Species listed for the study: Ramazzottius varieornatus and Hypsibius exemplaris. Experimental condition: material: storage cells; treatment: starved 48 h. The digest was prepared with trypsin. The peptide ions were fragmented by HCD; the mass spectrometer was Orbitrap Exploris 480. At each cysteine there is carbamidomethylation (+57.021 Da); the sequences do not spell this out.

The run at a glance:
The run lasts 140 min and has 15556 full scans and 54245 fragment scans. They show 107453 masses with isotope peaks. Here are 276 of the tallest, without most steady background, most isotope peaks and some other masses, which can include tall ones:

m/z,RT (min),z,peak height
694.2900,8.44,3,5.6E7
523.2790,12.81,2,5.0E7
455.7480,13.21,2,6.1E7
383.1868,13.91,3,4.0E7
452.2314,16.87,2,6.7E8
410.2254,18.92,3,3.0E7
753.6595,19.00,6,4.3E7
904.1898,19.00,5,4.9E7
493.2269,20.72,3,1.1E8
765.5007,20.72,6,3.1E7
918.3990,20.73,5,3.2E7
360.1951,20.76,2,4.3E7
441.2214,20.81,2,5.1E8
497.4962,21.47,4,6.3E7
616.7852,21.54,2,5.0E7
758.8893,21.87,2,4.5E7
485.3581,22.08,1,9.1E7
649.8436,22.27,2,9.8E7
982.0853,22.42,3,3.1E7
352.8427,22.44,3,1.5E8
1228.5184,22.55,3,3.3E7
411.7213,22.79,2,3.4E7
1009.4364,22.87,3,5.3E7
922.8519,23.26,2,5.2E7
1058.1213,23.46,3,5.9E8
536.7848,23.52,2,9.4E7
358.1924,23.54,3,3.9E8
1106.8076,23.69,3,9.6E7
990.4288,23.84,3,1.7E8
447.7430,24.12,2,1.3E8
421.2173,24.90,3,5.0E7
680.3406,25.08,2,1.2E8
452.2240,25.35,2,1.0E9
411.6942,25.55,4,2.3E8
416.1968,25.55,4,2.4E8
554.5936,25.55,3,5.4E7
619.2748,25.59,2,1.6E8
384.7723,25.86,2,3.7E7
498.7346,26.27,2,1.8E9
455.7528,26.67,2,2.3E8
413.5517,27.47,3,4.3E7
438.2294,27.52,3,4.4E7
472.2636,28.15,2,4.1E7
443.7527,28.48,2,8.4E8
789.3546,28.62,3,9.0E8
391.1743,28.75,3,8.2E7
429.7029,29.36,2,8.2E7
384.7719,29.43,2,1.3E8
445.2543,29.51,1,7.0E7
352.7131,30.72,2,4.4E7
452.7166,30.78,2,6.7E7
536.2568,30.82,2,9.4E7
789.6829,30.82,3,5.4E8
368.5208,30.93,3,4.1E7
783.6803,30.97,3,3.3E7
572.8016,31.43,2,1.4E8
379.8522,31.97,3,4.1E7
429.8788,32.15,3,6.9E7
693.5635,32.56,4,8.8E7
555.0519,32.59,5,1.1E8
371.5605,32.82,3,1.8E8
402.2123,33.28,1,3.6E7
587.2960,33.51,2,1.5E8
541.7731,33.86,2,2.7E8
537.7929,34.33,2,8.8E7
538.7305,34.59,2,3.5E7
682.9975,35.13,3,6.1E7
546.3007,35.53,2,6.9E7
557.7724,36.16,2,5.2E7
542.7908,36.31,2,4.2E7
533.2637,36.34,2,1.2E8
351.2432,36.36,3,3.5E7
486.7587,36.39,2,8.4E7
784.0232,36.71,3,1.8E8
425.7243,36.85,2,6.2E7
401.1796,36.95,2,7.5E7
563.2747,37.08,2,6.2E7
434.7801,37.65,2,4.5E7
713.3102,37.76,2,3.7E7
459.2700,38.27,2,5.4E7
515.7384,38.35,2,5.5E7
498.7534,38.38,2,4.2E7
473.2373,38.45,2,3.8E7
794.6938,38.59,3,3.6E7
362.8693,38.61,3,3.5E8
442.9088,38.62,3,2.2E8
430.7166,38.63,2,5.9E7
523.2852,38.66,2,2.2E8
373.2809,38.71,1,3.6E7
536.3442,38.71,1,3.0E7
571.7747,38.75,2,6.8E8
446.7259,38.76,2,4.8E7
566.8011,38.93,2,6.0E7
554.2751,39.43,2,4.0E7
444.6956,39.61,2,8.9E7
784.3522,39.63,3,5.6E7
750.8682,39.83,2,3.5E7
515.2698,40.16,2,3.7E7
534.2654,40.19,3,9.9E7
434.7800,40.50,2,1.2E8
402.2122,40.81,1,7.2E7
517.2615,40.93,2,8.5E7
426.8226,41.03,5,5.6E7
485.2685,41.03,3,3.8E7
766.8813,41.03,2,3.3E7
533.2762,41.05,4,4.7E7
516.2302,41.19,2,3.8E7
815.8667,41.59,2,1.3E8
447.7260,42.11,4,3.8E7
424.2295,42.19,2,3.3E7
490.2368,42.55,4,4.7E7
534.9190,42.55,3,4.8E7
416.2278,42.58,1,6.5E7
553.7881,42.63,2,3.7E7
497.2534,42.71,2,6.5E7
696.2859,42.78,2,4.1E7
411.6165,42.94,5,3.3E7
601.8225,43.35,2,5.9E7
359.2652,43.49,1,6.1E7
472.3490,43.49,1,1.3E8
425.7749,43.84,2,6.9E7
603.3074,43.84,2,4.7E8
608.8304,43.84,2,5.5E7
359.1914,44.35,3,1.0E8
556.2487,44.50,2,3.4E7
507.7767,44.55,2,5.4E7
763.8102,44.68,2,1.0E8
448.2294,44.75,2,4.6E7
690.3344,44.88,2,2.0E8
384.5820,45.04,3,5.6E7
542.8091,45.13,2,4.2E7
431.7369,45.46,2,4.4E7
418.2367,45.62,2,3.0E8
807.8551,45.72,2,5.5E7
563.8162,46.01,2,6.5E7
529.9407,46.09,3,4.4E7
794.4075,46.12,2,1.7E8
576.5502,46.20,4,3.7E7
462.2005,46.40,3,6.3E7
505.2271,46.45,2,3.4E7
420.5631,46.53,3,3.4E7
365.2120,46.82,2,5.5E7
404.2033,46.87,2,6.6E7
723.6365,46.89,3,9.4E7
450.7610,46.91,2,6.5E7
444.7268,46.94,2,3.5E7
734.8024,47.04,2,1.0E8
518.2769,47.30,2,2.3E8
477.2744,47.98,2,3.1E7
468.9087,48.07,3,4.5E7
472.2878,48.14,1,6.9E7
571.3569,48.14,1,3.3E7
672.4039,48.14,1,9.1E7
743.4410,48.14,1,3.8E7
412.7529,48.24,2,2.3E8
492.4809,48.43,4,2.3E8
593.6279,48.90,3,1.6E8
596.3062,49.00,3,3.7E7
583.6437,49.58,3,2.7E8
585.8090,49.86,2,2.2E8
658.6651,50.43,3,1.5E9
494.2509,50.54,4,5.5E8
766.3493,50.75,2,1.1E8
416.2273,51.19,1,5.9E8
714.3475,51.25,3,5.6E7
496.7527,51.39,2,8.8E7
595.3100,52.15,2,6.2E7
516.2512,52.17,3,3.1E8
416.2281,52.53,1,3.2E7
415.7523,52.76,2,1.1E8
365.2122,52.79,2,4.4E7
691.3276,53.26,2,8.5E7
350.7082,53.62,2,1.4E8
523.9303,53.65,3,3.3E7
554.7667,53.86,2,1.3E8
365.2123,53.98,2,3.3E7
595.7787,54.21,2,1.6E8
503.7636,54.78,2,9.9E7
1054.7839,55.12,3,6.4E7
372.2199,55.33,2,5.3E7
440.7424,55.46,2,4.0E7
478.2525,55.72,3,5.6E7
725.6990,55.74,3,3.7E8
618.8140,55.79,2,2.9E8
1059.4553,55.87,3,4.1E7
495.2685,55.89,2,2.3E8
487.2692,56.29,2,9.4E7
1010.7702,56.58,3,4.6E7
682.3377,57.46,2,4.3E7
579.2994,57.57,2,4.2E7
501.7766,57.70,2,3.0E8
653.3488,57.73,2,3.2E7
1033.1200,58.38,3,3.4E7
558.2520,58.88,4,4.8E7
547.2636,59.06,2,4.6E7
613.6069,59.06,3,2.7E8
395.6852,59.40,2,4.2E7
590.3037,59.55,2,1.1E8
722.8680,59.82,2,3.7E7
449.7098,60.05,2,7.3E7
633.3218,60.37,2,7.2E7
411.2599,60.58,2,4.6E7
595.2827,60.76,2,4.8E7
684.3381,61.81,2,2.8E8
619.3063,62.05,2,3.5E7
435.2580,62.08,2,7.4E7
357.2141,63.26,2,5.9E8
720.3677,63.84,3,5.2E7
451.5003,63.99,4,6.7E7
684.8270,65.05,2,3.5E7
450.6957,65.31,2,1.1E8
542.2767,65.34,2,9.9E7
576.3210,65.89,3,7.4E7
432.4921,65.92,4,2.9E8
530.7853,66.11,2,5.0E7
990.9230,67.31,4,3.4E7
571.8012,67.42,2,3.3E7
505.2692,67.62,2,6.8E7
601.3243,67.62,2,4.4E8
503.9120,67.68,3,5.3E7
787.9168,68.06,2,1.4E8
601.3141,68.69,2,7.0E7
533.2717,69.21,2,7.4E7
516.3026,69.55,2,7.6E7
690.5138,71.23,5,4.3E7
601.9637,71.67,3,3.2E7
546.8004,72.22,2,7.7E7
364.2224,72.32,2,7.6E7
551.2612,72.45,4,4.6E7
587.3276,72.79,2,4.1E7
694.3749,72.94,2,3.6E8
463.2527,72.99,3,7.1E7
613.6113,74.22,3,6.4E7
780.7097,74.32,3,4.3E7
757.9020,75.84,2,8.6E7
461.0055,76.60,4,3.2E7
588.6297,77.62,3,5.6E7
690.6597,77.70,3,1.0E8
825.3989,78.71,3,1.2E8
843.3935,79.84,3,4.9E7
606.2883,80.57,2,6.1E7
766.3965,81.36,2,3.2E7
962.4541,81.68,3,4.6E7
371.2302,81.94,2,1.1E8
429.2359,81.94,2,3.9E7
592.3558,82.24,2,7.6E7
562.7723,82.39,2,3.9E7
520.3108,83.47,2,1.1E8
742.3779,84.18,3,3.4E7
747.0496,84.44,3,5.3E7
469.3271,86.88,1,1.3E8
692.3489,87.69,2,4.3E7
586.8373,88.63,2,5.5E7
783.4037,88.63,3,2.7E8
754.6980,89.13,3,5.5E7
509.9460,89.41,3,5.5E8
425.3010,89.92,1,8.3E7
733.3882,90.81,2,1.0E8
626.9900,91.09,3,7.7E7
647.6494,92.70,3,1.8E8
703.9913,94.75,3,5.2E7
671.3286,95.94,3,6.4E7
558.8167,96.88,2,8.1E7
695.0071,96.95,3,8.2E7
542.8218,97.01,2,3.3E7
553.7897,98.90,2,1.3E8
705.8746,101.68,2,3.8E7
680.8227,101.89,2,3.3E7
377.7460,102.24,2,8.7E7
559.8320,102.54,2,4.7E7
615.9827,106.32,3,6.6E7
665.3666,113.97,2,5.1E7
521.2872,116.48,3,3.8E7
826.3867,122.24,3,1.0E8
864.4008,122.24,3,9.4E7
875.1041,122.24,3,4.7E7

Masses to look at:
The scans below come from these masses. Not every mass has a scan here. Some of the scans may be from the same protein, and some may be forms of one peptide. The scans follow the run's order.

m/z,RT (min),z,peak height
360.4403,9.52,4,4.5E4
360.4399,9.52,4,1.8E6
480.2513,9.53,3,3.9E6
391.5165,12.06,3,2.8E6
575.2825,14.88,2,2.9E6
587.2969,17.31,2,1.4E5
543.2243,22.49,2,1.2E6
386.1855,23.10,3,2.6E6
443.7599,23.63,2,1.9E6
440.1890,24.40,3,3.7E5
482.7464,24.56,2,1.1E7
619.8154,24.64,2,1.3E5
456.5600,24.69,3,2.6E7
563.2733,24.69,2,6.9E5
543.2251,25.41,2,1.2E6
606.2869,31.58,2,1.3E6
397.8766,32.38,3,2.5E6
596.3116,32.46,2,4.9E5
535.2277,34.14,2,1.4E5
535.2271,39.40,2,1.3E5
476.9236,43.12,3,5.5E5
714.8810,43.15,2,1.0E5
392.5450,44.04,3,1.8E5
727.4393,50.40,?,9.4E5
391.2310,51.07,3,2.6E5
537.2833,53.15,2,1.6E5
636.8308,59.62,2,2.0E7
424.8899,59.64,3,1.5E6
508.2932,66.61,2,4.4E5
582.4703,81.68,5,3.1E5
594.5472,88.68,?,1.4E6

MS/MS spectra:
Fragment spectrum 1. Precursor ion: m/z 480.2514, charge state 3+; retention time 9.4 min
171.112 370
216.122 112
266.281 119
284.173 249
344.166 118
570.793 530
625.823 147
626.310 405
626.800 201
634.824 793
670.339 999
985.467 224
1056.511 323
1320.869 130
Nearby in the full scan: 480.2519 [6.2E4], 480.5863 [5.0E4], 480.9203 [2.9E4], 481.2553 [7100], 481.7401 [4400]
Ions assigned: y2+ = 284.17; y9++ = 570.79; y10++ = 634.82; y11++ = 670.34; b2+ = 171.11; y10-H2O++ = 625.82; y10-NH3++ = 626.31
Possible sequences:
1. VAQSQREEVQHK, probability 90%
From: Uncharacterized protein (RvY_04649, A0A1D1UZ04)

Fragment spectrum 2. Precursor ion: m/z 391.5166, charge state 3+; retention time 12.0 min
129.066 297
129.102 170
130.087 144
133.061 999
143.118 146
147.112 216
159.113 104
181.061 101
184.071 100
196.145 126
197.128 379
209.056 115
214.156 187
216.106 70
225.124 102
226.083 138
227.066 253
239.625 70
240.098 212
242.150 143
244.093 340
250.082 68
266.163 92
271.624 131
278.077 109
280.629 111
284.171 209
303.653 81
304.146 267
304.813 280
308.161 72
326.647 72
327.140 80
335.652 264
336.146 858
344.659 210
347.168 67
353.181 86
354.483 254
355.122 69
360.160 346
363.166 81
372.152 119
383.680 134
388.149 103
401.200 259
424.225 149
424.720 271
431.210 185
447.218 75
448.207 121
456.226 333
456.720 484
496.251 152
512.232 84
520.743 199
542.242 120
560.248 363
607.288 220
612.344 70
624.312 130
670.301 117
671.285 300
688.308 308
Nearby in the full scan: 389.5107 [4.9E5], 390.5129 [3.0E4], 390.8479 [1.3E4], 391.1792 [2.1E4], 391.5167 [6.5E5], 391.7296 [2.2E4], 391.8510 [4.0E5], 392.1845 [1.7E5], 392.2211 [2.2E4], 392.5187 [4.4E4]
Ions assigned: y1+ = 147.11; y2+ = 284.17; y3+ = 431.21; y3++ = 216.11; y4+ = 560.25; y4++ = 280.63; y5+ = 688.31; y5++ = 344.66; y6++ = 401.20; b2+ = 244.09; b3+ = 372.15; y1-H2O+ = 129.10; y1-NH3+ = 130.09; y2-H2O+ = 266.16; y4-CH4SO+ = 496.25; y4-H2O+ = 542.24; y4-H2O++ = 271.62; y5-CH4SO+ = 624.31; y5-H2O+ = 670.30; y5-NH3+ = 671.29; y5-H2O++ = 335.65; y5-NH3++ = 336.15; y7-H2O++ = 456.23; y7-NH3++ = 456.72; y8-NH3++ = 520.74; b2-H2O+ = 226.08; b2-NH3+ = 227.07; b3-NH3+ = 355.12; internal-QI-CO = 214.16; internal-QI = 242.15
Possible sequences:
1. DQQIQEM[Oxidation]HK, probability 99%
From: Uncharacterized protein (RvY_04649, A0A1D1UZ04)

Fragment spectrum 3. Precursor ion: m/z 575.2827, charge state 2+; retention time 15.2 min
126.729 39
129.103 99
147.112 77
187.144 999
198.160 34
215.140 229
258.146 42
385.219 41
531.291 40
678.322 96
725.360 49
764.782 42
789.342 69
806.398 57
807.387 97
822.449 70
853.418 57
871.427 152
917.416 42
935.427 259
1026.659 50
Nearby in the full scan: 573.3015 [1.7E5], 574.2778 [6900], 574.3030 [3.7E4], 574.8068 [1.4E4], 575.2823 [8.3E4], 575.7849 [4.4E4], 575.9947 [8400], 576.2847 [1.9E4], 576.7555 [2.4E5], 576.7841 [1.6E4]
Ions assigned: y1+ = 147.11; y4+ = 531.29; y5+ = 678.32; y6+ = 806.40; y7+ = 935.43; b2+ = 215.14; y1-H2O+ = 129.10; y2-NH3+ = 258.15; y3-H2O+ = 385.22; y6-NH3+ = 789.34; y7-CH4SO+ = 871.43; y7-H2O+ = 917.42; a2+ = 187.14
Possible sequences:
1. TLEQM[Oxidation]QQQK, probability 95%
From: Uncharacterized protein (RvY_04649, A0A1D1UZ04)

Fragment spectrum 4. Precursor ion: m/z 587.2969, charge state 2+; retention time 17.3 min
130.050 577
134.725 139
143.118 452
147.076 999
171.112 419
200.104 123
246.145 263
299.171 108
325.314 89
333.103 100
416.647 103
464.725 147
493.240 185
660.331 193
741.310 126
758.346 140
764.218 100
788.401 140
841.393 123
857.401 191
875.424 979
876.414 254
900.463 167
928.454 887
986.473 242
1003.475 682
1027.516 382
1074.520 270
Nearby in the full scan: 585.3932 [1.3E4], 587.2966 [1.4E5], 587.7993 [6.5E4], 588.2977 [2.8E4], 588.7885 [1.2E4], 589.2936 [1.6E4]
Ions assigned: y1+ = 147.08; y2+ = 246.15; y5+ = 660.33; y6+ = 788.40; y7+ = 875.42; y8+ = 1003.48; y9+ = 1074.52; b2+ = 171.11; b3+ = 299.17; b8+ = 928.45; b8++ = 464.73; b9+ = 1027.52; y1-NH3+ = 130.05; y7-H2O+ = 857.40; y8-NH3+ = 986.47; y8-H2O++ = 493.24; a2+ = 143.12; internal-AQ = 200.10
Possible sequences:
1. VAQSQREEVQ, probability 99%
From: Uncharacterized protein (RvY_04649, A0A1D1UZ04)

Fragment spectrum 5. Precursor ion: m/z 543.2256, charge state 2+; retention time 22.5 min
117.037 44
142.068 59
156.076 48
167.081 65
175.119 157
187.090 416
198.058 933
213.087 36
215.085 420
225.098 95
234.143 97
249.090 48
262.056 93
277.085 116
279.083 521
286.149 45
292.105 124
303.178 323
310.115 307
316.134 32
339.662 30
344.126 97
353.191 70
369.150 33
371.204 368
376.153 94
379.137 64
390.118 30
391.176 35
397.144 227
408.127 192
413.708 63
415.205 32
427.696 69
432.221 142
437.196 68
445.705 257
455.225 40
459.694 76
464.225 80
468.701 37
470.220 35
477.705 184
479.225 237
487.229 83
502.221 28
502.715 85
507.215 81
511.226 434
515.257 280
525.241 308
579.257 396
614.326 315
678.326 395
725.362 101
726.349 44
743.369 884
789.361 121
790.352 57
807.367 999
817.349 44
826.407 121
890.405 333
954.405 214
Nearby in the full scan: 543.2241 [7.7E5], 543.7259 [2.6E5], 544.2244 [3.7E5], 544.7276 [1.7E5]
Ions assigned: y1+ = 175.12; y2+ = 303.18; y3+ = 432.22; y4+ = 579.26; y5+ = 678.33; y6+ = 807.37; y7+ = 954.41; y7++ = 477.71; b2+ = 279.08; b3+ = 408.13; y2-NH3+ = 286.15; y4-CH4SO+ = 515.26; y5-CH4SO+ = 614.33; y6-CH4SO+ = 743.37; y6-H2O+ = 789.36; y7-CH4SO+ = 890.41; y7-CH4SO++ = 445.71; y7-H2O++ = 468.70; b2-CH4SO+ = 215.09; b3-CH4SO+ = 344.13; b3-H2O+ = 390.12; prec-CH4SO++ = 511.23; internal-M[Oxidation]EV = 376.15
Possible sequences:
1. MM[Oxidation]EVM[Oxidation]EQR, probability 99%
From: Uncharacterized protein (RvY_04649, A0A1D1UZ04)

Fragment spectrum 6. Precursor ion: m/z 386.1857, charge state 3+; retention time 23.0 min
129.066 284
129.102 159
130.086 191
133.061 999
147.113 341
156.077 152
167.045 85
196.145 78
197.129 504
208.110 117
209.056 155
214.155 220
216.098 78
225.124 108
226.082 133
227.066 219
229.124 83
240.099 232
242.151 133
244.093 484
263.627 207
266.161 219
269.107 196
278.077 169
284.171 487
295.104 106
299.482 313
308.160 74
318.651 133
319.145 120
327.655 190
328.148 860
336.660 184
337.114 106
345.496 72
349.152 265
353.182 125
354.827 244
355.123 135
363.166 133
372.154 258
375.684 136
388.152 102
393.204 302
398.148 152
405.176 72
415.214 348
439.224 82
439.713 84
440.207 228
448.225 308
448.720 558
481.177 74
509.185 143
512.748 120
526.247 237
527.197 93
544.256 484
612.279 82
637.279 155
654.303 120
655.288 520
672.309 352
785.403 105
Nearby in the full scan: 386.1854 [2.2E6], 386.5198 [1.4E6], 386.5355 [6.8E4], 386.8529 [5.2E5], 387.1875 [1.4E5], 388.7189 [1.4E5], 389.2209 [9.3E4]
Against scan 2, the neutral mass is about 15.99 Da lighter. The peaks in common include that scan's b2+, b3+, y1+ and y2+. Moved by the same mass, divided by the ion's charge: that scan's y3+ to 415.21, y3++ to 208.11, y4+ to 544.26, y5+ to 672.31, y5++ to 336.66.
Ions assigned: y1+ = 147.11; y2+ = 284.17; y3+ = 415.21; y3++ = 208.11; y4+ = 544.26; y5+ = 672.31; y5++ = 336.66; y6+ = 785.40; y6++ = 393.20; b2+ = 244.09; b3+ = 372.15; y1-H2O+ = 129.10; y1-NH3+ = 130.09; y2-H2O+ = 266.16; y4-H2O+ = 526.25; y4-H2O++ = 263.63; y5-H2O+ = 654.30; y5-NH3+ = 655.29; y5-H2O++ = 327.66; y5-NH3++ = 328.15; y7-H2O++ = 448.23; y7-NH3++ = 448.72; y8-NH3++ = 512.75; b2-H2O+ = 226.08; b2-NH3+ = 227.07; b3-NH3+ = 355.12; a2+ = 216.10; internal-QI-CO = 214.16; internal-QI = 242.15; internal-MH = 269.11; internal-EMH = 398.15
Possible sequences:
1. DQQIQEMHK, probability 99%
From: Uncharacterized protein (RvY_04649, A0A1D1UZ04)

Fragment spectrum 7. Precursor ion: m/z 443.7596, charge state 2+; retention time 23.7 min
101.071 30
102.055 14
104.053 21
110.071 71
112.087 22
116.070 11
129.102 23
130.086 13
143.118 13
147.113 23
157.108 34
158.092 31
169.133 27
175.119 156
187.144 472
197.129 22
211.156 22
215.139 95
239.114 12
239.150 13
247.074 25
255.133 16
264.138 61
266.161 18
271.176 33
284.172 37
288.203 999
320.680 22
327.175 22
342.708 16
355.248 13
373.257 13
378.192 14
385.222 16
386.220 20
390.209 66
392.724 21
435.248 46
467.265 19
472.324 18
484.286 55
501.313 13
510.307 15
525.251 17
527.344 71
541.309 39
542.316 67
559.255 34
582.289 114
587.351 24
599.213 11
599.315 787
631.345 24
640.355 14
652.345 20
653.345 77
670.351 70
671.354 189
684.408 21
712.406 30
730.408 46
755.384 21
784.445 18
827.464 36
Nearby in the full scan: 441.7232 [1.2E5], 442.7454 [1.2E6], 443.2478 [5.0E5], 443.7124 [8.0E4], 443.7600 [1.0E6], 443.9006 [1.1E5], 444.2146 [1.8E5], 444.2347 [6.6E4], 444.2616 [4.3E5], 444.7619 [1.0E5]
Ions assigned: y1+ = 175.12; y2+ = 288.20; y5+ = 631.35; y6+ = 730.41; b3+ = 355.25; b4+ = 484.29; b5+ = 599.32; b6+ = 712.41; y1-H2O+ = 157.11; y1-NH3+ = 158.09; y2-NH3+ = 271.18; y3-H2O+ = 385.22; b2-NH3+ = 239.15; b4-NH3+ = 467.27; b5-NH3+ = 582.29; a6+ = 684.41; prec-NH3++ = 435.25; immonium E = 102.06; immonium R-NH3 = 112.09
Possible sequences:
1. RVVEDIR, probability 99%
From: Uncharacterized protein (RvY_04649, A0A1D1UZ04)

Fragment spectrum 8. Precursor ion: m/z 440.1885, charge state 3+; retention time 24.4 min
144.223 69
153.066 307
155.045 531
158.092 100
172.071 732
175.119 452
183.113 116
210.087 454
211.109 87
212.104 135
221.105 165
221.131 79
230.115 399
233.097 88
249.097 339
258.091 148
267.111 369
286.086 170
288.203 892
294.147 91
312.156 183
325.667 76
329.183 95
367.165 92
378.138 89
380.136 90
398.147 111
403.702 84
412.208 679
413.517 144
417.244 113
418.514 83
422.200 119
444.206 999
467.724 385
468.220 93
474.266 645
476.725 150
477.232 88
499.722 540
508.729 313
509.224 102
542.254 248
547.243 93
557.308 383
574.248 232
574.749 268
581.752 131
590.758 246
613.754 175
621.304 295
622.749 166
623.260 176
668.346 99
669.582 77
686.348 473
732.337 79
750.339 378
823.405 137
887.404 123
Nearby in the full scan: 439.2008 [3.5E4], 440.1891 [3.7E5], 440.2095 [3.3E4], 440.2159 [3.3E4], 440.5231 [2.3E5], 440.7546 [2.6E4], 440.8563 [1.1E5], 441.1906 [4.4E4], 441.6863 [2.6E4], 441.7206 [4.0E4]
Ions assigned: y1+ = 175.12; y2+ = 288.20; y3+ = 417.24; y4+ = 474.27; y5+ = 621.30; y6+ = 750.34; y7+ = 887.40; y7++ = 444.21; y8++ = 508.73; y9++ = 574.25; b2+ = 172.07; y1-NH3+ = 158.09; y5-CH4SO+ = 557.31; y6-CH4SO+ = 686.35; y6-H2O+ = 732.34; y6-NH3++ = 367.17; y7-CH4SO+ = 823.41; y7-CH4SO++ = 412.21; y8-CH4SO++ = 476.73; y8-H2O++ = 499.72; b2-NH3+ = 155.05; b3-NH3+ = 286.09; internal-EH-H2O = 249.10; internal-EH = 267.11; internal-MEH-H2O = 380.14; internal-MEH = 398.15; y9++ isotope = 574.75
Possible sequences:
1. GNMEHEM[Oxidation]GELR, probability 99%
From: Uncharacterized protein (RvY_04649, A0A1D1UZ04)

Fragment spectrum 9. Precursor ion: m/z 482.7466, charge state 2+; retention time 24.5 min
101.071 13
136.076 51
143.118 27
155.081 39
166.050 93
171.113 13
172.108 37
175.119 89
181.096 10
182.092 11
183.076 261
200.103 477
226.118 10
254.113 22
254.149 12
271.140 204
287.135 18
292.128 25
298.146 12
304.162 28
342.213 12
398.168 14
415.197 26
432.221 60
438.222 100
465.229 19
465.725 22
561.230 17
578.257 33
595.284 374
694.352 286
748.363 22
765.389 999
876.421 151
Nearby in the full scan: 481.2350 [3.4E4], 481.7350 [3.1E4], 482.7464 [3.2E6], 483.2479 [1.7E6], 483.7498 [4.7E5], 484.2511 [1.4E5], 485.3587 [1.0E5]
Ions assigned: y1+ = 175.12; y2+ = 304.16; y3+ = 432.22; y4+ = 595.28; y4++ = 298.15; y5+ = 694.35; y6+ = 765.39; b2+ = 200.10; b3+ = 271.14; y2-NH3+ = 287.14; y3-NH3+ = 415.20; y4-NH3+ = 578.26; y6-NH3+ = 748.36; y7-NH3+ = 876.42; y7-H2O++ = 438.22; b2-H2O+ = 182.09; b2-NH3+ = 183.08; b3-NH3+ = 254.11; a2+ = 172.11; internal-AV-CO = 143.12; internal-AV = 171.11; internal-YQ = 292.13; immonium Q = 101.07; immonium Y = 136.08
Possible sequences:
1. AQAVYQER, probability 99%
From: Uncharacterized protein (RvY_04649, A0A1D1UZ04)

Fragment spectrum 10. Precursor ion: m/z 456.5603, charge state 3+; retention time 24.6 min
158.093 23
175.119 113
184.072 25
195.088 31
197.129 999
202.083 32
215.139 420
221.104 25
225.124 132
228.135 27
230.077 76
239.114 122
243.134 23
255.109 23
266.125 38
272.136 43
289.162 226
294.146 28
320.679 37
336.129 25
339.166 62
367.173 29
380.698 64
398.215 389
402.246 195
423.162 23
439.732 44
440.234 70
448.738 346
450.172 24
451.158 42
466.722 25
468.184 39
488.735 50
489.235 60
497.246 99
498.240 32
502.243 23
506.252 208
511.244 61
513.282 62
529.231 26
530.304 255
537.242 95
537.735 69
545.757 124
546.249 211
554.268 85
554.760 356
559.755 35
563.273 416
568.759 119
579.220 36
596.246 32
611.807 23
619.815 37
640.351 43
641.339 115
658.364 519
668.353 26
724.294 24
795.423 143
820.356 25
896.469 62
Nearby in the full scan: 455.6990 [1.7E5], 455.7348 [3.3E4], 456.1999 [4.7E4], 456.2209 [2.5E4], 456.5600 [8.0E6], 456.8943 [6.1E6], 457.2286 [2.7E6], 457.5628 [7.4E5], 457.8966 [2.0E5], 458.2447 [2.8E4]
Ions assigned: y1+ = 175.12; y2+ = 289.16; y3+ = 402.25; y4+ = 530.30; y5+ = 658.36; y6+ = 795.42; y6++ = 398.22; y7+ = 896.47; y7++ = 448.74; y8++ = 506.25; y9++ = 563.27; y10++ = 619.82; b2+ = 243.13; y1-NH3+ = 158.09; y2-NH3+ = 272.14; y4-NH3+ = 513.28; y5-NH3+ = 641.34; y7-H2O++ = 439.73; y8-H2O++ = 497.25; y9-H2O++ = 554.27; y9-NH3++ = 554.76; b2-H2O+ = 225.12; b3-H2O+ = 339.17; b7-H2O+ = 820.36; a2+ = 215.14; internal-ND-CO = 202.08; internal-TH-H2O = 221.10; internal-LN = 228.14; internal-ND = 230.08; internal-TH = 239.11; internal-HQ = 266.13; internal-THQ = 367.17; internal-NDTH = 468.18
Possible sequences:
1. ELNDTHQQLNR, probability 99%
From: Uncharacterized protein (RvY_04649, A0A1D1UZ04)

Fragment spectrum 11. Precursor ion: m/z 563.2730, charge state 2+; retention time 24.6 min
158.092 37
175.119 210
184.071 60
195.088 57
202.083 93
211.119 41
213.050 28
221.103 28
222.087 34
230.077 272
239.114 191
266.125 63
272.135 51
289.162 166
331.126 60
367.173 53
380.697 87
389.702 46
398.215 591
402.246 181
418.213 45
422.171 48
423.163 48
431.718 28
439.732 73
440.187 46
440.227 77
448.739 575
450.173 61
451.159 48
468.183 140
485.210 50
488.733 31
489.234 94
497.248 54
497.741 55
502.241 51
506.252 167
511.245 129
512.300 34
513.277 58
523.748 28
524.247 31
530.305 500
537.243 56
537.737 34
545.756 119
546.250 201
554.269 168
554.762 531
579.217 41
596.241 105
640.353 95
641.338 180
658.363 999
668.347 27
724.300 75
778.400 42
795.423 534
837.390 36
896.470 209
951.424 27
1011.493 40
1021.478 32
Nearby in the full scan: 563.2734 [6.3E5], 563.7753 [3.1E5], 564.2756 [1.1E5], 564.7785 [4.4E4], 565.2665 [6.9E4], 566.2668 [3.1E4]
Relative to scan 10, this peptide measures about 242.13 Da lighter. The two peak together, so the shorter may have broken off the longer in the ion source. Shared peaks include that scan's y3+, y4+, y5+, y6+, y6++, y7+, y7++ and y8++.
Ions assigned: y1+ = 175.12; y2+ = 289.16; y3+ = 402.25; y4+ = 530.31; y5+ = 658.36; y6+ = 795.42; y6++ = 398.22; y7+ = 896.47; y7++ = 448.74; y8+ = 1011.49; y8++ = 506.25; b2+ = 230.08; b3+ = 331.13; b4+ = 468.18; b5+ = 596.24; b6+ = 724.30; b7+ = 837.39; b8+ = 951.42; y1-NH3+ = 158.09; y2-NH3+ = 272.14; y4-NH3+ = 513.28; y5-NH3+ = 641.34; y6-NH3+ = 778.40; y6-NH3++ = 389.70; y7-H2O++ = 439.73; y7-NH3++ = 440.23; y8-H2O++ = 497.25; y8-NH3++ = 497.74; b2-NH3+ = 213.05; b4-H2O+ = 450.17; b4-NH3+ = 451.16; b5-NH3+ = 579.22; a2+ = 202.08; a4+ = 440.19; prec-H2O++ = 554.27; prec-NH3++ = 554.76; internal-TH-CO = 211.12; internal-TH-H2O = 221.10; internal-TH = 239.11; internal-HQ = 266.13; internal-THQ = 367.17
Possible sequences:
1. NDTHQQLNR, probability 99%
From: Uncharacterized protein (RvY_04649, A0A1D1UZ04)

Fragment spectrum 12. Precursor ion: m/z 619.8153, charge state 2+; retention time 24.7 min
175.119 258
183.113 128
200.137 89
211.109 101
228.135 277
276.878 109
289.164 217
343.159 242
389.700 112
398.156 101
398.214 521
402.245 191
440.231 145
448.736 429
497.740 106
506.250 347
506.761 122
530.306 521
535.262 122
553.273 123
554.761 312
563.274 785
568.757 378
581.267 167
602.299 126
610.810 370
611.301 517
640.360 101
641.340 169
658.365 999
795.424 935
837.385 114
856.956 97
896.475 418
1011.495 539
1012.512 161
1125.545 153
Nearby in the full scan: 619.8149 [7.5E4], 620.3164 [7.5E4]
Against scan 11, this peptide measures about 113.08 Da heavier. Recurring here: that scan's y4+, y5+, y6+, y6++, y7+, y7++, y8+ and y8++. Shifted by that mass: that scan's b2+ to 343.16 (b3+ here), b4+ to 581.27 (b5+ here), b6+ to 837.39 (b7+ here).
Ions assigned: y1+ = 175.12; y2+ = 289.16; y3+ = 402.25; y4+ = 530.31; y5+ = 658.37; y6+ = 795.42; y6++ = 398.21; y7+ = 896.48; y7++ = 448.74; y8+ = 1011.50; y8++ = 506.25; y9+ = 1125.55; y9++ = 563.27; b2+ = 228.14; b3+ = 343.16; b5+ = 581.27; b7+ = 837.39; y5-NH3+ = 641.34; y6-NH3++ = 389.70; y7-NH3++ = 440.23; y8-NH3++ = 497.74; y9-NH3++ = 554.76; b2-NH3+ = 211.11; a2+ = 200.14; a5+ = 553.27; prec-H2O++ = 610.81; prec-NH3++ = 611.30
Possible sequences:
1. LNDTHQQLNR, probability 99%
From: Uncharacterized protein (RvY_04649, A0A1D1UZ04)

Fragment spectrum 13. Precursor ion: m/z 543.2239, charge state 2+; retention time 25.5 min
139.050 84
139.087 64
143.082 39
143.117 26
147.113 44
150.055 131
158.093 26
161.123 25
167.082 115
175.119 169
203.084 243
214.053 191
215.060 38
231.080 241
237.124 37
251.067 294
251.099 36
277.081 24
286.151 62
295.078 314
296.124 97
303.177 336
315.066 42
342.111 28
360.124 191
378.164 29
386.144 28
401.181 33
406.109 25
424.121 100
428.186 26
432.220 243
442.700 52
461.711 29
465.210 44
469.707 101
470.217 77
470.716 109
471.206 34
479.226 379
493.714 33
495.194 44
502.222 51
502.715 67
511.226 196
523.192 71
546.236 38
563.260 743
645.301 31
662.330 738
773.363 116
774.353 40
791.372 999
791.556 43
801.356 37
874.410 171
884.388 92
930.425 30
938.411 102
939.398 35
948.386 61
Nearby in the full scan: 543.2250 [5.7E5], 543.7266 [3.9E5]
Same precursor as scan 5, but 3 min later. A modification may sit on another residue here, which would move the fragments between the two sites. The peaks in common include that scan's y1+, y2+ and y3+.
Ions assigned: y1+ = 175.12; y2+ = 303.18; y3+ = 432.22; y4+ = 563.26; y5+ = 662.33; y6+ = 791.37; y7+ = 938.41; y7++ = 469.71; b2+ = 295.08; b3+ = 424.12; b4+ = 523.19; y1-NH3+ = 158.09; y2-NH3+ = 286.15; y4-NH3+ = 546.24; y5-NH3+ = 645.30; y6-H2O+ = 773.36; y6-NH3+ = 774.35; y7-CH4SO+ = 874.41; b2-CH4SO+ = 231.08; b3-CH4SO+ = 360.12; b3-H2O+ = 406.11; a4+ = 495.19; prec-CH4SO++ = 511.23
Possible sequences:
1. M[Oxidation]M[Oxidation]EVMEQR, probability 99%
From: Uncharacterized protein (RvY_04649, A0A1D1UZ04)

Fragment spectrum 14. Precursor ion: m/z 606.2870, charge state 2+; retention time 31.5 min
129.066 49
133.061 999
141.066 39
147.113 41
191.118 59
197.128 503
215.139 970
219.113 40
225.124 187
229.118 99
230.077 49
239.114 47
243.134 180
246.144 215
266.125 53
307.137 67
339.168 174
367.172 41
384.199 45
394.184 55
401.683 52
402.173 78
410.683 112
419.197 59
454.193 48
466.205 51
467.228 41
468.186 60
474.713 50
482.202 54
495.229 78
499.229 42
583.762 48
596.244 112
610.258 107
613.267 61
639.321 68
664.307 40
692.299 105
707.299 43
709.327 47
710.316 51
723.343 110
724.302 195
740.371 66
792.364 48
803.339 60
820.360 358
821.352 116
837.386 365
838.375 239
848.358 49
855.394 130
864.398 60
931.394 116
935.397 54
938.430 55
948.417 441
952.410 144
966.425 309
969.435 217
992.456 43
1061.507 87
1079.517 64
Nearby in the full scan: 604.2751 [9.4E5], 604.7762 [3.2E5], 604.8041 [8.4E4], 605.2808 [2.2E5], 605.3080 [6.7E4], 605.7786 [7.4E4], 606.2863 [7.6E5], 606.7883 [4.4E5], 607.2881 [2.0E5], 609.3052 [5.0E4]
Against scan 10, the neutral mass is about 156.10 Da lighter. Shared peaks include that scan's b2+. Shifted by that mass: scan 10's y2+ to 133.06 (y1+ here), y3+ to 246.14 (y2+ here), y6+ to 639.32 (y5+ here), y7+ to 740.37 (y6+ here).
Ions assigned: y1+ = 133.06; y2+ = 246.14; y5+ = 639.32; y6+ = 740.37; y7+ = 855.39; y8+ = 969.44; b2+ = 243.13; b6+ = 710.32; b7+ = 838.38; b8+ = 966.43; b9+ = 1079.52; y2-NH3+ = 229.12; y6-NH3+ = 723.34; y7-H2O+ = 837.39; y7-H2O++ = 419.20; y8-NH3+ = 952.41; b2-H2O+ = 225.12; b3-H2O+ = 339.17; b4-H2O+ = 454.19; b6-H2O+ = 692.30; b7-H2O+ = 820.36; b7-NH3+ = 821.35; b7-H2O++ = 410.68; b8-H2O+ = 948.42; b8-H2O++ = 474.71; b9-H2O+ = 1061.51; a2+ = 215.14; a8+ = 938.43; internal-ND = 230.08; internal-TH = 239.11; internal-HQ = 266.13; internal-THQ = 367.17; internal-HQQ = 394.18; internal-NDTH = 468.19; internal-DTHQ = 482.20; internal-THQQ = 495.23
Possible sequences:
1. ELNDTHQQLN, probability 99%
From: Uncharacterized protein (RvY_04649, A0A1D1UZ04)

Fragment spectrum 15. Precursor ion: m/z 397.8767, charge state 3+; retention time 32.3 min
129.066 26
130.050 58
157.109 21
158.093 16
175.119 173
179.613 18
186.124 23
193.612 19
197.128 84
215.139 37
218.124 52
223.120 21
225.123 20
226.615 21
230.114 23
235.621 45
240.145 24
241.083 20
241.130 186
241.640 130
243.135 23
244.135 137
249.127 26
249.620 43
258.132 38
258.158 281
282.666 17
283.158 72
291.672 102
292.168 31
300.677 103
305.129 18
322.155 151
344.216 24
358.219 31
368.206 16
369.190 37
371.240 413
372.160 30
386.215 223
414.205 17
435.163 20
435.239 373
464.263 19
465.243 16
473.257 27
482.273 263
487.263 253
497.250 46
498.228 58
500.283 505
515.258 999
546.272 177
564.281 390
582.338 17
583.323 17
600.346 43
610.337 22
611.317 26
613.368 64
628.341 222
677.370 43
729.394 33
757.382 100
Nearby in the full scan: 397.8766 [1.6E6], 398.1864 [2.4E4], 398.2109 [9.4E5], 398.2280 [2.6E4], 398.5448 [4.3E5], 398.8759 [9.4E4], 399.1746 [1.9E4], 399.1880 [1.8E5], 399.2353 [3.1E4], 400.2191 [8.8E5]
Ions assigned: y1+ = 175.12; y2+ = 322.16; y3+ = 435.24; y3++ = 218.12; y4+ = 564.28; y5+ = 677.37; b2+ = 258.16; b3+ = 386.22; b3++ = 193.61; b4+ = 515.26; b4++ = 258.13; b5+ = 628.34; b6+ = 757.38; y1-H2O+ = 157.11; y1-NH3+ = 158.09; y2-NH3+ = 305.13; y3-CH4SO+ = 371.24; y3-CH4SO++ = 186.12; y4-CH4SO+ = 500.28; y4-H2O+ = 546.27; y5-CH4SO+ = 613.37; b2-H2O+ = 240.15; b2-NH3+ = 241.13; b3-H2O+ = 368.21; b3-NH3+ = 369.19; b4-H2O+ = 497.25; b4-NH3+ = 498.23; b4-H2O++ = 249.13; b4-NH3++ = 249.62; b5-H2O+ = 610.34; b5-NH3+ = 611.32; a3+ = 358.22; a4+ = 487.26; a5+ = 600.35; a6+ = 729.39; internal-EL-CO = 215.14; internal-EL-H2O = 225.12; internal-EL = 243.14
Possible sequences:
1. TRQELELM[Oxidation]R, probability 99%
From: Uncharacterized protein (RvY_04649, A0A1D1UZ04)

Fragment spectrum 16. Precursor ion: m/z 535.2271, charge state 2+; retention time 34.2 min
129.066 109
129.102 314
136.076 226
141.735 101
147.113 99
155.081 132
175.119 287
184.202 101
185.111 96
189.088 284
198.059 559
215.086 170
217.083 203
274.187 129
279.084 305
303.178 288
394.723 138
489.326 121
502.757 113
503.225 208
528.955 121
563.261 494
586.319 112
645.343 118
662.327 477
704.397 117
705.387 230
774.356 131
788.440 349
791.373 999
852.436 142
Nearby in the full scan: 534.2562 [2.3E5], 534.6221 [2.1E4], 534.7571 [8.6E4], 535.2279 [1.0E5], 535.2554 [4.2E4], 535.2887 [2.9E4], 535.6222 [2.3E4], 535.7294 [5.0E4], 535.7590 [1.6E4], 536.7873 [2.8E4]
Against scan 13, the neutral mass is about 15.99 Da lighter. Shared peaks include that scan's y1+, y2+, y4+, y5+ and y6+. Shifted by that mass: scan 13's b2+ to 279.08.
Ions assigned: y1+ = 175.12; y2+ = 303.18; y4+ = 563.26; y5+ = 662.33; y6+ = 791.37; b2+ = 279.08; b2-CH4SO+ = 215.09
Possible sequences:
1. M[Oxidation]MEVMEQR, probability 50%
2. MM[Oxidation]EVMEQR, probability 45%
From: Uncharacterized protein (RvY_04649, A0A1D1UZ04)

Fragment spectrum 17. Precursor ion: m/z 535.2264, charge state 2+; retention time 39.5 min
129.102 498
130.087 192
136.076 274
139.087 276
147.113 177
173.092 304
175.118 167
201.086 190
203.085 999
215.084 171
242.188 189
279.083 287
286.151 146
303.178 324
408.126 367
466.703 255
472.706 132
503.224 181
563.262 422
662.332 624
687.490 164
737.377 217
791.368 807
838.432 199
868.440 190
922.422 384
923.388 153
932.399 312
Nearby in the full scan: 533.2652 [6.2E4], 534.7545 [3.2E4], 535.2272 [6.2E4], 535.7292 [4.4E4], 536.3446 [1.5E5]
Against scan 13, the neutral mass is about 15.99 Da lighter. The peaks in common include scan 13's y1+, y2+, y4+, y5+ and y6+. Shifted by that mass: that scan's b2+ to 279.08, b3+ to 408.13, y7+ to 922.42.
Ions assigned: y1+ = 175.12; y2+ = 303.18; y4+ = 563.26; y5+ = 662.33; y6+ = 791.37; y7+ = 922.42; b2+ = 279.08; b3+ = 408.13; y2-NH3+ = 286.15; b2-CH4SO+ = 215.08
Possible sequences:
1. M[Oxidation]MEVMEQR, probability 90%
2. MM[Oxidation]EVMEQR, probability 5%
From: Uncharacterized protein (RvY_04649, A0A1D1UZ04)

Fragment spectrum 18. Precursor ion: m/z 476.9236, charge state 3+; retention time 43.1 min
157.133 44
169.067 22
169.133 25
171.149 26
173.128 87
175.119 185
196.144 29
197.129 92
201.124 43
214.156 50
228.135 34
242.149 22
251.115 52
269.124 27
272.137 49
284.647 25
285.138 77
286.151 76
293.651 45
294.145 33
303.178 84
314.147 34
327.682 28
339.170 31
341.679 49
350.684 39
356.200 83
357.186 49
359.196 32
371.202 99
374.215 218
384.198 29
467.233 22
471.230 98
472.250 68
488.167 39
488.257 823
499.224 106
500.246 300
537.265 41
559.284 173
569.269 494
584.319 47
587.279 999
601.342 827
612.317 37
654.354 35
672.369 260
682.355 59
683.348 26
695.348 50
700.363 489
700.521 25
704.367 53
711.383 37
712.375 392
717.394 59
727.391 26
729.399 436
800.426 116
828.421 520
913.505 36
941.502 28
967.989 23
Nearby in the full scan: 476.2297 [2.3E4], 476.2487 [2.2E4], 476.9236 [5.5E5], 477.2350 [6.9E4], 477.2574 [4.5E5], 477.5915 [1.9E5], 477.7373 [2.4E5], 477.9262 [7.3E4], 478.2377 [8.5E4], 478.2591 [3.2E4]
Ions assigned: y1+ = 175.12; y2+ = 303.18; y3+ = 374.22; y4+ = 488.26; y5+ = 601.34; y6+ = 729.40; b2+ = 272.14; b3+ = 371.20; b4+ = 500.25; b5+ = 587.28; b5++ = 294.15; b6+ = 700.36; b6++ = 350.68; b7+ = 828.42; b8+ = 941.50; y2-NH3+ = 286.15; y3-NH3+ = 357.19; y4-NH3+ = 471.23; y5-NH3+ = 584.32; y6-NH3+ = 712.38; b5-H2O+ = 569.27; b5-H2O++ = 285.14; b6-H2O+ = 682.36; b6-H2O++ = 341.68; a4+ = 472.25; a5+ = 559.28; a6+ = 672.37; a7+ = 800.43; a8+ = 913.51; internal-SL-CO = 173.13; internal-SL = 201.12; internal-LQ-CO = 214.16; internal-IN = 228.14; internal-LQ = 242.15; internal-NAQ = 314.15
Possible sequences:
1. RDVESLQINAQR, probability 99%
From: Uncharacterized protein (RvY_04649, A0A1D1UZ04)

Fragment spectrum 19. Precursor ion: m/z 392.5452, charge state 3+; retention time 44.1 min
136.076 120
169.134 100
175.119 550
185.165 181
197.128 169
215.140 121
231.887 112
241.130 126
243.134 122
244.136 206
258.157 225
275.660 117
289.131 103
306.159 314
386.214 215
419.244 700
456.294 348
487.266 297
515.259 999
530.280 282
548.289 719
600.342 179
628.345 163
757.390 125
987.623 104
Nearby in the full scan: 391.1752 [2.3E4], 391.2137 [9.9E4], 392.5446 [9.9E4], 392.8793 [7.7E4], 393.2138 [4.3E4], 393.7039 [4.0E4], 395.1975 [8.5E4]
Compared with scan 15, the neutral mass is about 15.99 Da lighter. Shared peaks include that scan's b2+, b3+, b4+, b5+, b6+ and y1+. Moved by the same mass: that scan's y2+ to 306.16, y3+ to 419.24, y4+ to 548.29.
Ions assigned: y1+ = 175.12; y2+ = 306.16; y3+ = 419.24; y4+ = 548.29; b2+ = 258.16; b3+ = 386.21; b4+ = 515.26; b5+ = 628.35; b6+ = 757.39; y2-NH3+ = 289.13; y4-H2O+ = 530.28; b2-NH3+ = 241.13; a4+ = 487.27; internal-EL-CO = 215.14; internal-EL = 243.13
Possible sequences:
1. TRQELELMR, probability 99%
From: Uncharacterized protein (RvY_04649, A0A1D1UZ04)

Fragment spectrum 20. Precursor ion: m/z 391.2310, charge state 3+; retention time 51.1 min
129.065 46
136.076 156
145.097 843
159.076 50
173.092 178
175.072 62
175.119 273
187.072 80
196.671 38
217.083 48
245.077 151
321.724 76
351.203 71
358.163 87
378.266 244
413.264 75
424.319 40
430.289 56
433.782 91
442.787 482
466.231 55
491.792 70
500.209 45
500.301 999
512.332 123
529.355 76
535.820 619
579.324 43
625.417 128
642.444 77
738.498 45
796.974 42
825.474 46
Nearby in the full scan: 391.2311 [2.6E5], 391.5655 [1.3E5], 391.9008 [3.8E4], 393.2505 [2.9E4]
Ions assigned: y1+ = 175.12; y3+ = 430.29; y4+ = 529.36; y5+ = 642.44; y5++ = 321.72; y6++ = 378.27; y7++ = 442.79; y8++ = 500.30; y9++ = 535.82; b2+ = 173.09; y3-NH3+ = 413.26; y4-NH3+ = 512.33; y5-NH3+ = 625.42; y6-NH3+ = 738.50; y7-H2O++ = 433.78; y8-NH3++ = 491.79; a2+ = 145.10; internal-AD-CO = 159.08; internal-AD = 187.07; internal-DE-CO = 217.08; internal-DE = 245.08; internal-DEL = 358.16
Possible sequences:
1. TADELLVVRR, probability 99%
From: Uncharacterized protein (RvY_04649, A0A1D1UZ04)

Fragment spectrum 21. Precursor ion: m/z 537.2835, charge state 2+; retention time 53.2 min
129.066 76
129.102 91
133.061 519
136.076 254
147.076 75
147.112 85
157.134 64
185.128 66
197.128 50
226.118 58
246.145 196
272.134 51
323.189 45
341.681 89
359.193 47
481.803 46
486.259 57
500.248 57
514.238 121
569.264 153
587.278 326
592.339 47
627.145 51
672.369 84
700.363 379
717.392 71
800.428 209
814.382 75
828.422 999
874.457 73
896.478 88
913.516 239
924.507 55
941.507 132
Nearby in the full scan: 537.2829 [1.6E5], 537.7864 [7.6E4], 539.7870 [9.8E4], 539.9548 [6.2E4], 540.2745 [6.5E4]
Relative to scan 18, this peptide measures about 355.20 Da lighter. The peaks in common include scan 18's b2+, b4+, b5+, b6+, b7+ and b8+. Moved by the same mass: scan 18's y4+ to 133.06 (y1+ here), y5+ to 246.15 (y2+ here).
Ions assigned: y1+ = 133.06; y2+ = 246.15; b2+ = 272.13; b4+ = 500.25; b5+ = 587.28; b6+ = 700.36; b7+ = 828.42; b8+ = 941.51; b5-H2O+ = 569.26; b6-H2O++ = 341.68; a6+ = 672.37; a7+ = 800.43; a8+ = 913.52
Possible sequences:
1. RDVESLQIN, probability 99%
From: Uncharacterized protein (RvY_04649, A0A1D1UZ04)

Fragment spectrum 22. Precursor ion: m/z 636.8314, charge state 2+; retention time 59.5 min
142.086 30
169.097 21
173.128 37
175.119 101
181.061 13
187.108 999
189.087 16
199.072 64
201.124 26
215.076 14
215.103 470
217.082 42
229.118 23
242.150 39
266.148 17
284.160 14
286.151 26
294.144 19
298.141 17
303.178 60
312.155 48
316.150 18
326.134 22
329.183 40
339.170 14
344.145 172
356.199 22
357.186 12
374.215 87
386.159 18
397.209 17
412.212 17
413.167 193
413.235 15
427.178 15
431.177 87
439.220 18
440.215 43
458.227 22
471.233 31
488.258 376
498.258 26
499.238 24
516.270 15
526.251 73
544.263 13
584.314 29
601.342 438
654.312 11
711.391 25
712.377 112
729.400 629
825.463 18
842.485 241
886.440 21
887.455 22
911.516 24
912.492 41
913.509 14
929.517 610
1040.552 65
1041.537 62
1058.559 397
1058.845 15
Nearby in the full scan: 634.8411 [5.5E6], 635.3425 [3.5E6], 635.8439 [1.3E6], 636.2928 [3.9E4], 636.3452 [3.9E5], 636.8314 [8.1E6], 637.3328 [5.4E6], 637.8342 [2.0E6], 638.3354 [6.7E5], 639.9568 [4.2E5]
Against scan 18, the neutral mass is about 156.10 Da lighter. Recurring here: scan 18's y1+, y2+, y3+, y4+, y5+ and y6+. Moved by the same mass: that scan's b3+ to 215.10 (b2+ here), b4+ to 344.15 (b3+ here), b5+ to 431.18 (b4+ here), b6+ to 544.26 (b5+ here).
Ions assigned: y1+ = 175.12; y2+ = 303.18; y3+ = 374.22; y4+ = 488.26; y5+ = 601.34; y6+ = 729.40; y7+ = 842.49; y8+ = 929.52; y9+ = 1058.56; b2+ = 215.10; b3+ = 344.15; b4+ = 431.18; b5+ = 544.26; y2-NH3+ = 286.15; y3-NH3+ = 357.19; y4-NH3+ = 471.23; y5-NH3+ = 584.31; y6-NH3+ = 712.38; y7-NH3+ = 825.46; y7-NH3++ = 413.24; y8-NH3+ = 912.49; y9-H2O+ = 1040.55; y9-NH3+ = 1041.54; b3-H2O+ = 326.13; b4-H2O+ = 413.17; b5-H2O+ = 526.25; b6-H2O+ = 654.31; a2+ = 187.11; a3+ = 316.15; a5+ = 516.27; internal-SL-CO = 173.13; internal-ES-CO = 189.09; internal-ES-H2O = 199.07; internal-SL = 201.12; internal-ES = 217.08; internal-VE = 229.12; internal-LQ = 242.15; internal-SLQ = 329.18; internal-ESLQ = 458.23
Possible sequences:
1. DVESLQINAQR, probability 99%
From: Uncharacterized protein (RvY_04649, A0A1D1UZ04)

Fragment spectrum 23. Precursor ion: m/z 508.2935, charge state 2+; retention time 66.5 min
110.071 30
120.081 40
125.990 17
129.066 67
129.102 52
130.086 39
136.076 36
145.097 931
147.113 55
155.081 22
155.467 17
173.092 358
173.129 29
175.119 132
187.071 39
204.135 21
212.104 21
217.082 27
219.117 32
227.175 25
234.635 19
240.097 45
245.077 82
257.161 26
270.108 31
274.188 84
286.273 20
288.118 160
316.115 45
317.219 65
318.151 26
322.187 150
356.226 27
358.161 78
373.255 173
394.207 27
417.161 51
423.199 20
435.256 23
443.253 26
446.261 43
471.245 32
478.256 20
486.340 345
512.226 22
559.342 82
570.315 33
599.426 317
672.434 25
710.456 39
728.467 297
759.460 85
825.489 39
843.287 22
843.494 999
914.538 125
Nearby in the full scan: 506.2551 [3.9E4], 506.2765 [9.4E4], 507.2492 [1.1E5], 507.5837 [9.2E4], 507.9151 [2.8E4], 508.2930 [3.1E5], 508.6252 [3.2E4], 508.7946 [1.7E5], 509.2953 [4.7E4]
Against scan 20, this peptide measures about 156.10 Da lighter. Shared peaks include that scan's b2+ and y1+. Shifted by that mass: scan 20's y3+ to 274.19 (y2+ here), y4+ to 373.26 (y3+ here), y5+ to 486.34 (y4+ here).
Ions assigned: y1+ = 175.12; y2+ = 274.19; y3+ = 373.26; y4+ = 486.34; y5+ = 599.43; y6+ = 728.47; y7+ = 843.49; y8+ = 914.54; b2+ = 173.09; b3+ = 288.12; b4+ = 417.16; y2-NH3+ = 257.16; y3-NH3+ = 356.23; y6-H2O+ = 710.46; y7-H2O+ = 825.49; b2-H2O+ = 155.08; b3-H2O+ = 270.11; a2+ = 145.10; internal-AD = 187.07; internal-DE-CO = 217.08; internal-LL = 227.18; internal-DE = 245.08; internal-ADE = 316.12; internal-DEL = 358.16; internal-DELL = 471.25
Possible sequences:
1. TADELLVVR, probability 99%
From: Uncharacterized protein (RvY_04649, A0A1D1UZ04)

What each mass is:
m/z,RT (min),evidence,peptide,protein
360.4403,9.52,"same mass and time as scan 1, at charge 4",VAQSQREEVQHK,Uncharacterized protein (A0A1D1UZ04)
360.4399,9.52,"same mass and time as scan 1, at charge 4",VAQSQREEVQHK,Uncharacterized protein (A0A1D1UZ04)
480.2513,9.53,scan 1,VAQSQREEVQHK,Uncharacterized protein (A0A1D1UZ04)
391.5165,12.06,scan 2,DQQIQEM[Oxidation]HK,Uncharacterized protein (A0A1D1UZ04)
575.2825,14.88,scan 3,TLEQM[Oxidation]QQQK,Uncharacterized protein (A0A1D1UZ04)
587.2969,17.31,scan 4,VAQSQREEVQ,Uncharacterized protein (A0A1D1UZ04)
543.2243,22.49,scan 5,MM[Oxidation]EVM[Oxidation]EQR,Uncharacterized protein (A0A1D1UZ04)
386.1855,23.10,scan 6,DQQIQEMHK,Uncharacterized protein (A0A1D1UZ04)
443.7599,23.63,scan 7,RVVEDIR,Uncharacterized protein (A0A1D1UZ04)
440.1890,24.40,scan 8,GNMEHEM[Oxidation]GELR,Uncharacterized protein (A0A1D1UZ04)
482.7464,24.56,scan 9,AQAVYQER,Uncharacterized protein (A0A1D1UZ04)
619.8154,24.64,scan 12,LNDTHQQLNR,Uncharacterized protein (A0A1D1UZ04)
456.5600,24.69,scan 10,ELNDTHQQLNR,Uncharacterized protein (A0A1D1UZ04)
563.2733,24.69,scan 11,NDTHQQLNR,Uncharacterized protein (A0A1D1UZ04)
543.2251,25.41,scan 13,M[Oxidation]M[Oxidation]EVMEQR,Uncharacterized protein (A0A1D1UZ04)
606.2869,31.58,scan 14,ELNDTHQQLN,Uncharacterized protein (A0A1D1UZ04)
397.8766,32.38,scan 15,TRQELELM[Oxidation]R,Uncharacterized protein (A0A1D1UZ04)
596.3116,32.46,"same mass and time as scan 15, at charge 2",TRQELELM[Oxidation]R,Uncharacterized protein (A0A1D1UZ04)
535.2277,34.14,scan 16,M[Oxidation]MEVMEQR (site uncertain),Uncharacterized protein (A0A1D1UZ04)
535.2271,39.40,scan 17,M[Oxidation]MEVMEQR (site uncertain),Uncharacterized protein (A0A1D1UZ04)
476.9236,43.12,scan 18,RDVESLQINAQR,Uncharacterized protein (A0A1D1UZ04)
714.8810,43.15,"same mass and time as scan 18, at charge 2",RDVESLQINAQR,Uncharacterized protein (A0A1D1UZ04)
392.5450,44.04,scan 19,TRQELELMR,Uncharacterized protein (A0A1D1UZ04)
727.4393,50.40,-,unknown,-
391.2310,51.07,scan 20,TADELLVVRR,Uncharacterized protein (A0A1D1UZ04)
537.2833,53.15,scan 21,RDVESLQIN,Uncharacterized protein (A0A1D1UZ04)
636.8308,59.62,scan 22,DVESLQINAQR,Uncharacterized protein (A0A1D1UZ04)
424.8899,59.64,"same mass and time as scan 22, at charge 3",DVESLQINAQR,Uncharacterized protein (A0A1D1UZ04)
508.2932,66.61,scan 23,TADELLVVR,Uncharacterized protein (A0A1D1UZ04)
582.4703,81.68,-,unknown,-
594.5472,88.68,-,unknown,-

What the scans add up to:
- Scans 1, 2, 3, 4, 5, 6, 7, 8, 9, 10, 11, 12, 13, 14, 15, 16, 17, 18, 19, 20, 21, 22 and 23: 18 peptides of Uncharacterized protein (RvY_04649, A0A1D1UZ04). These scans cover residues 281-301, 306-313, 324-341, 364-390 and 396-426 of its 472 residues.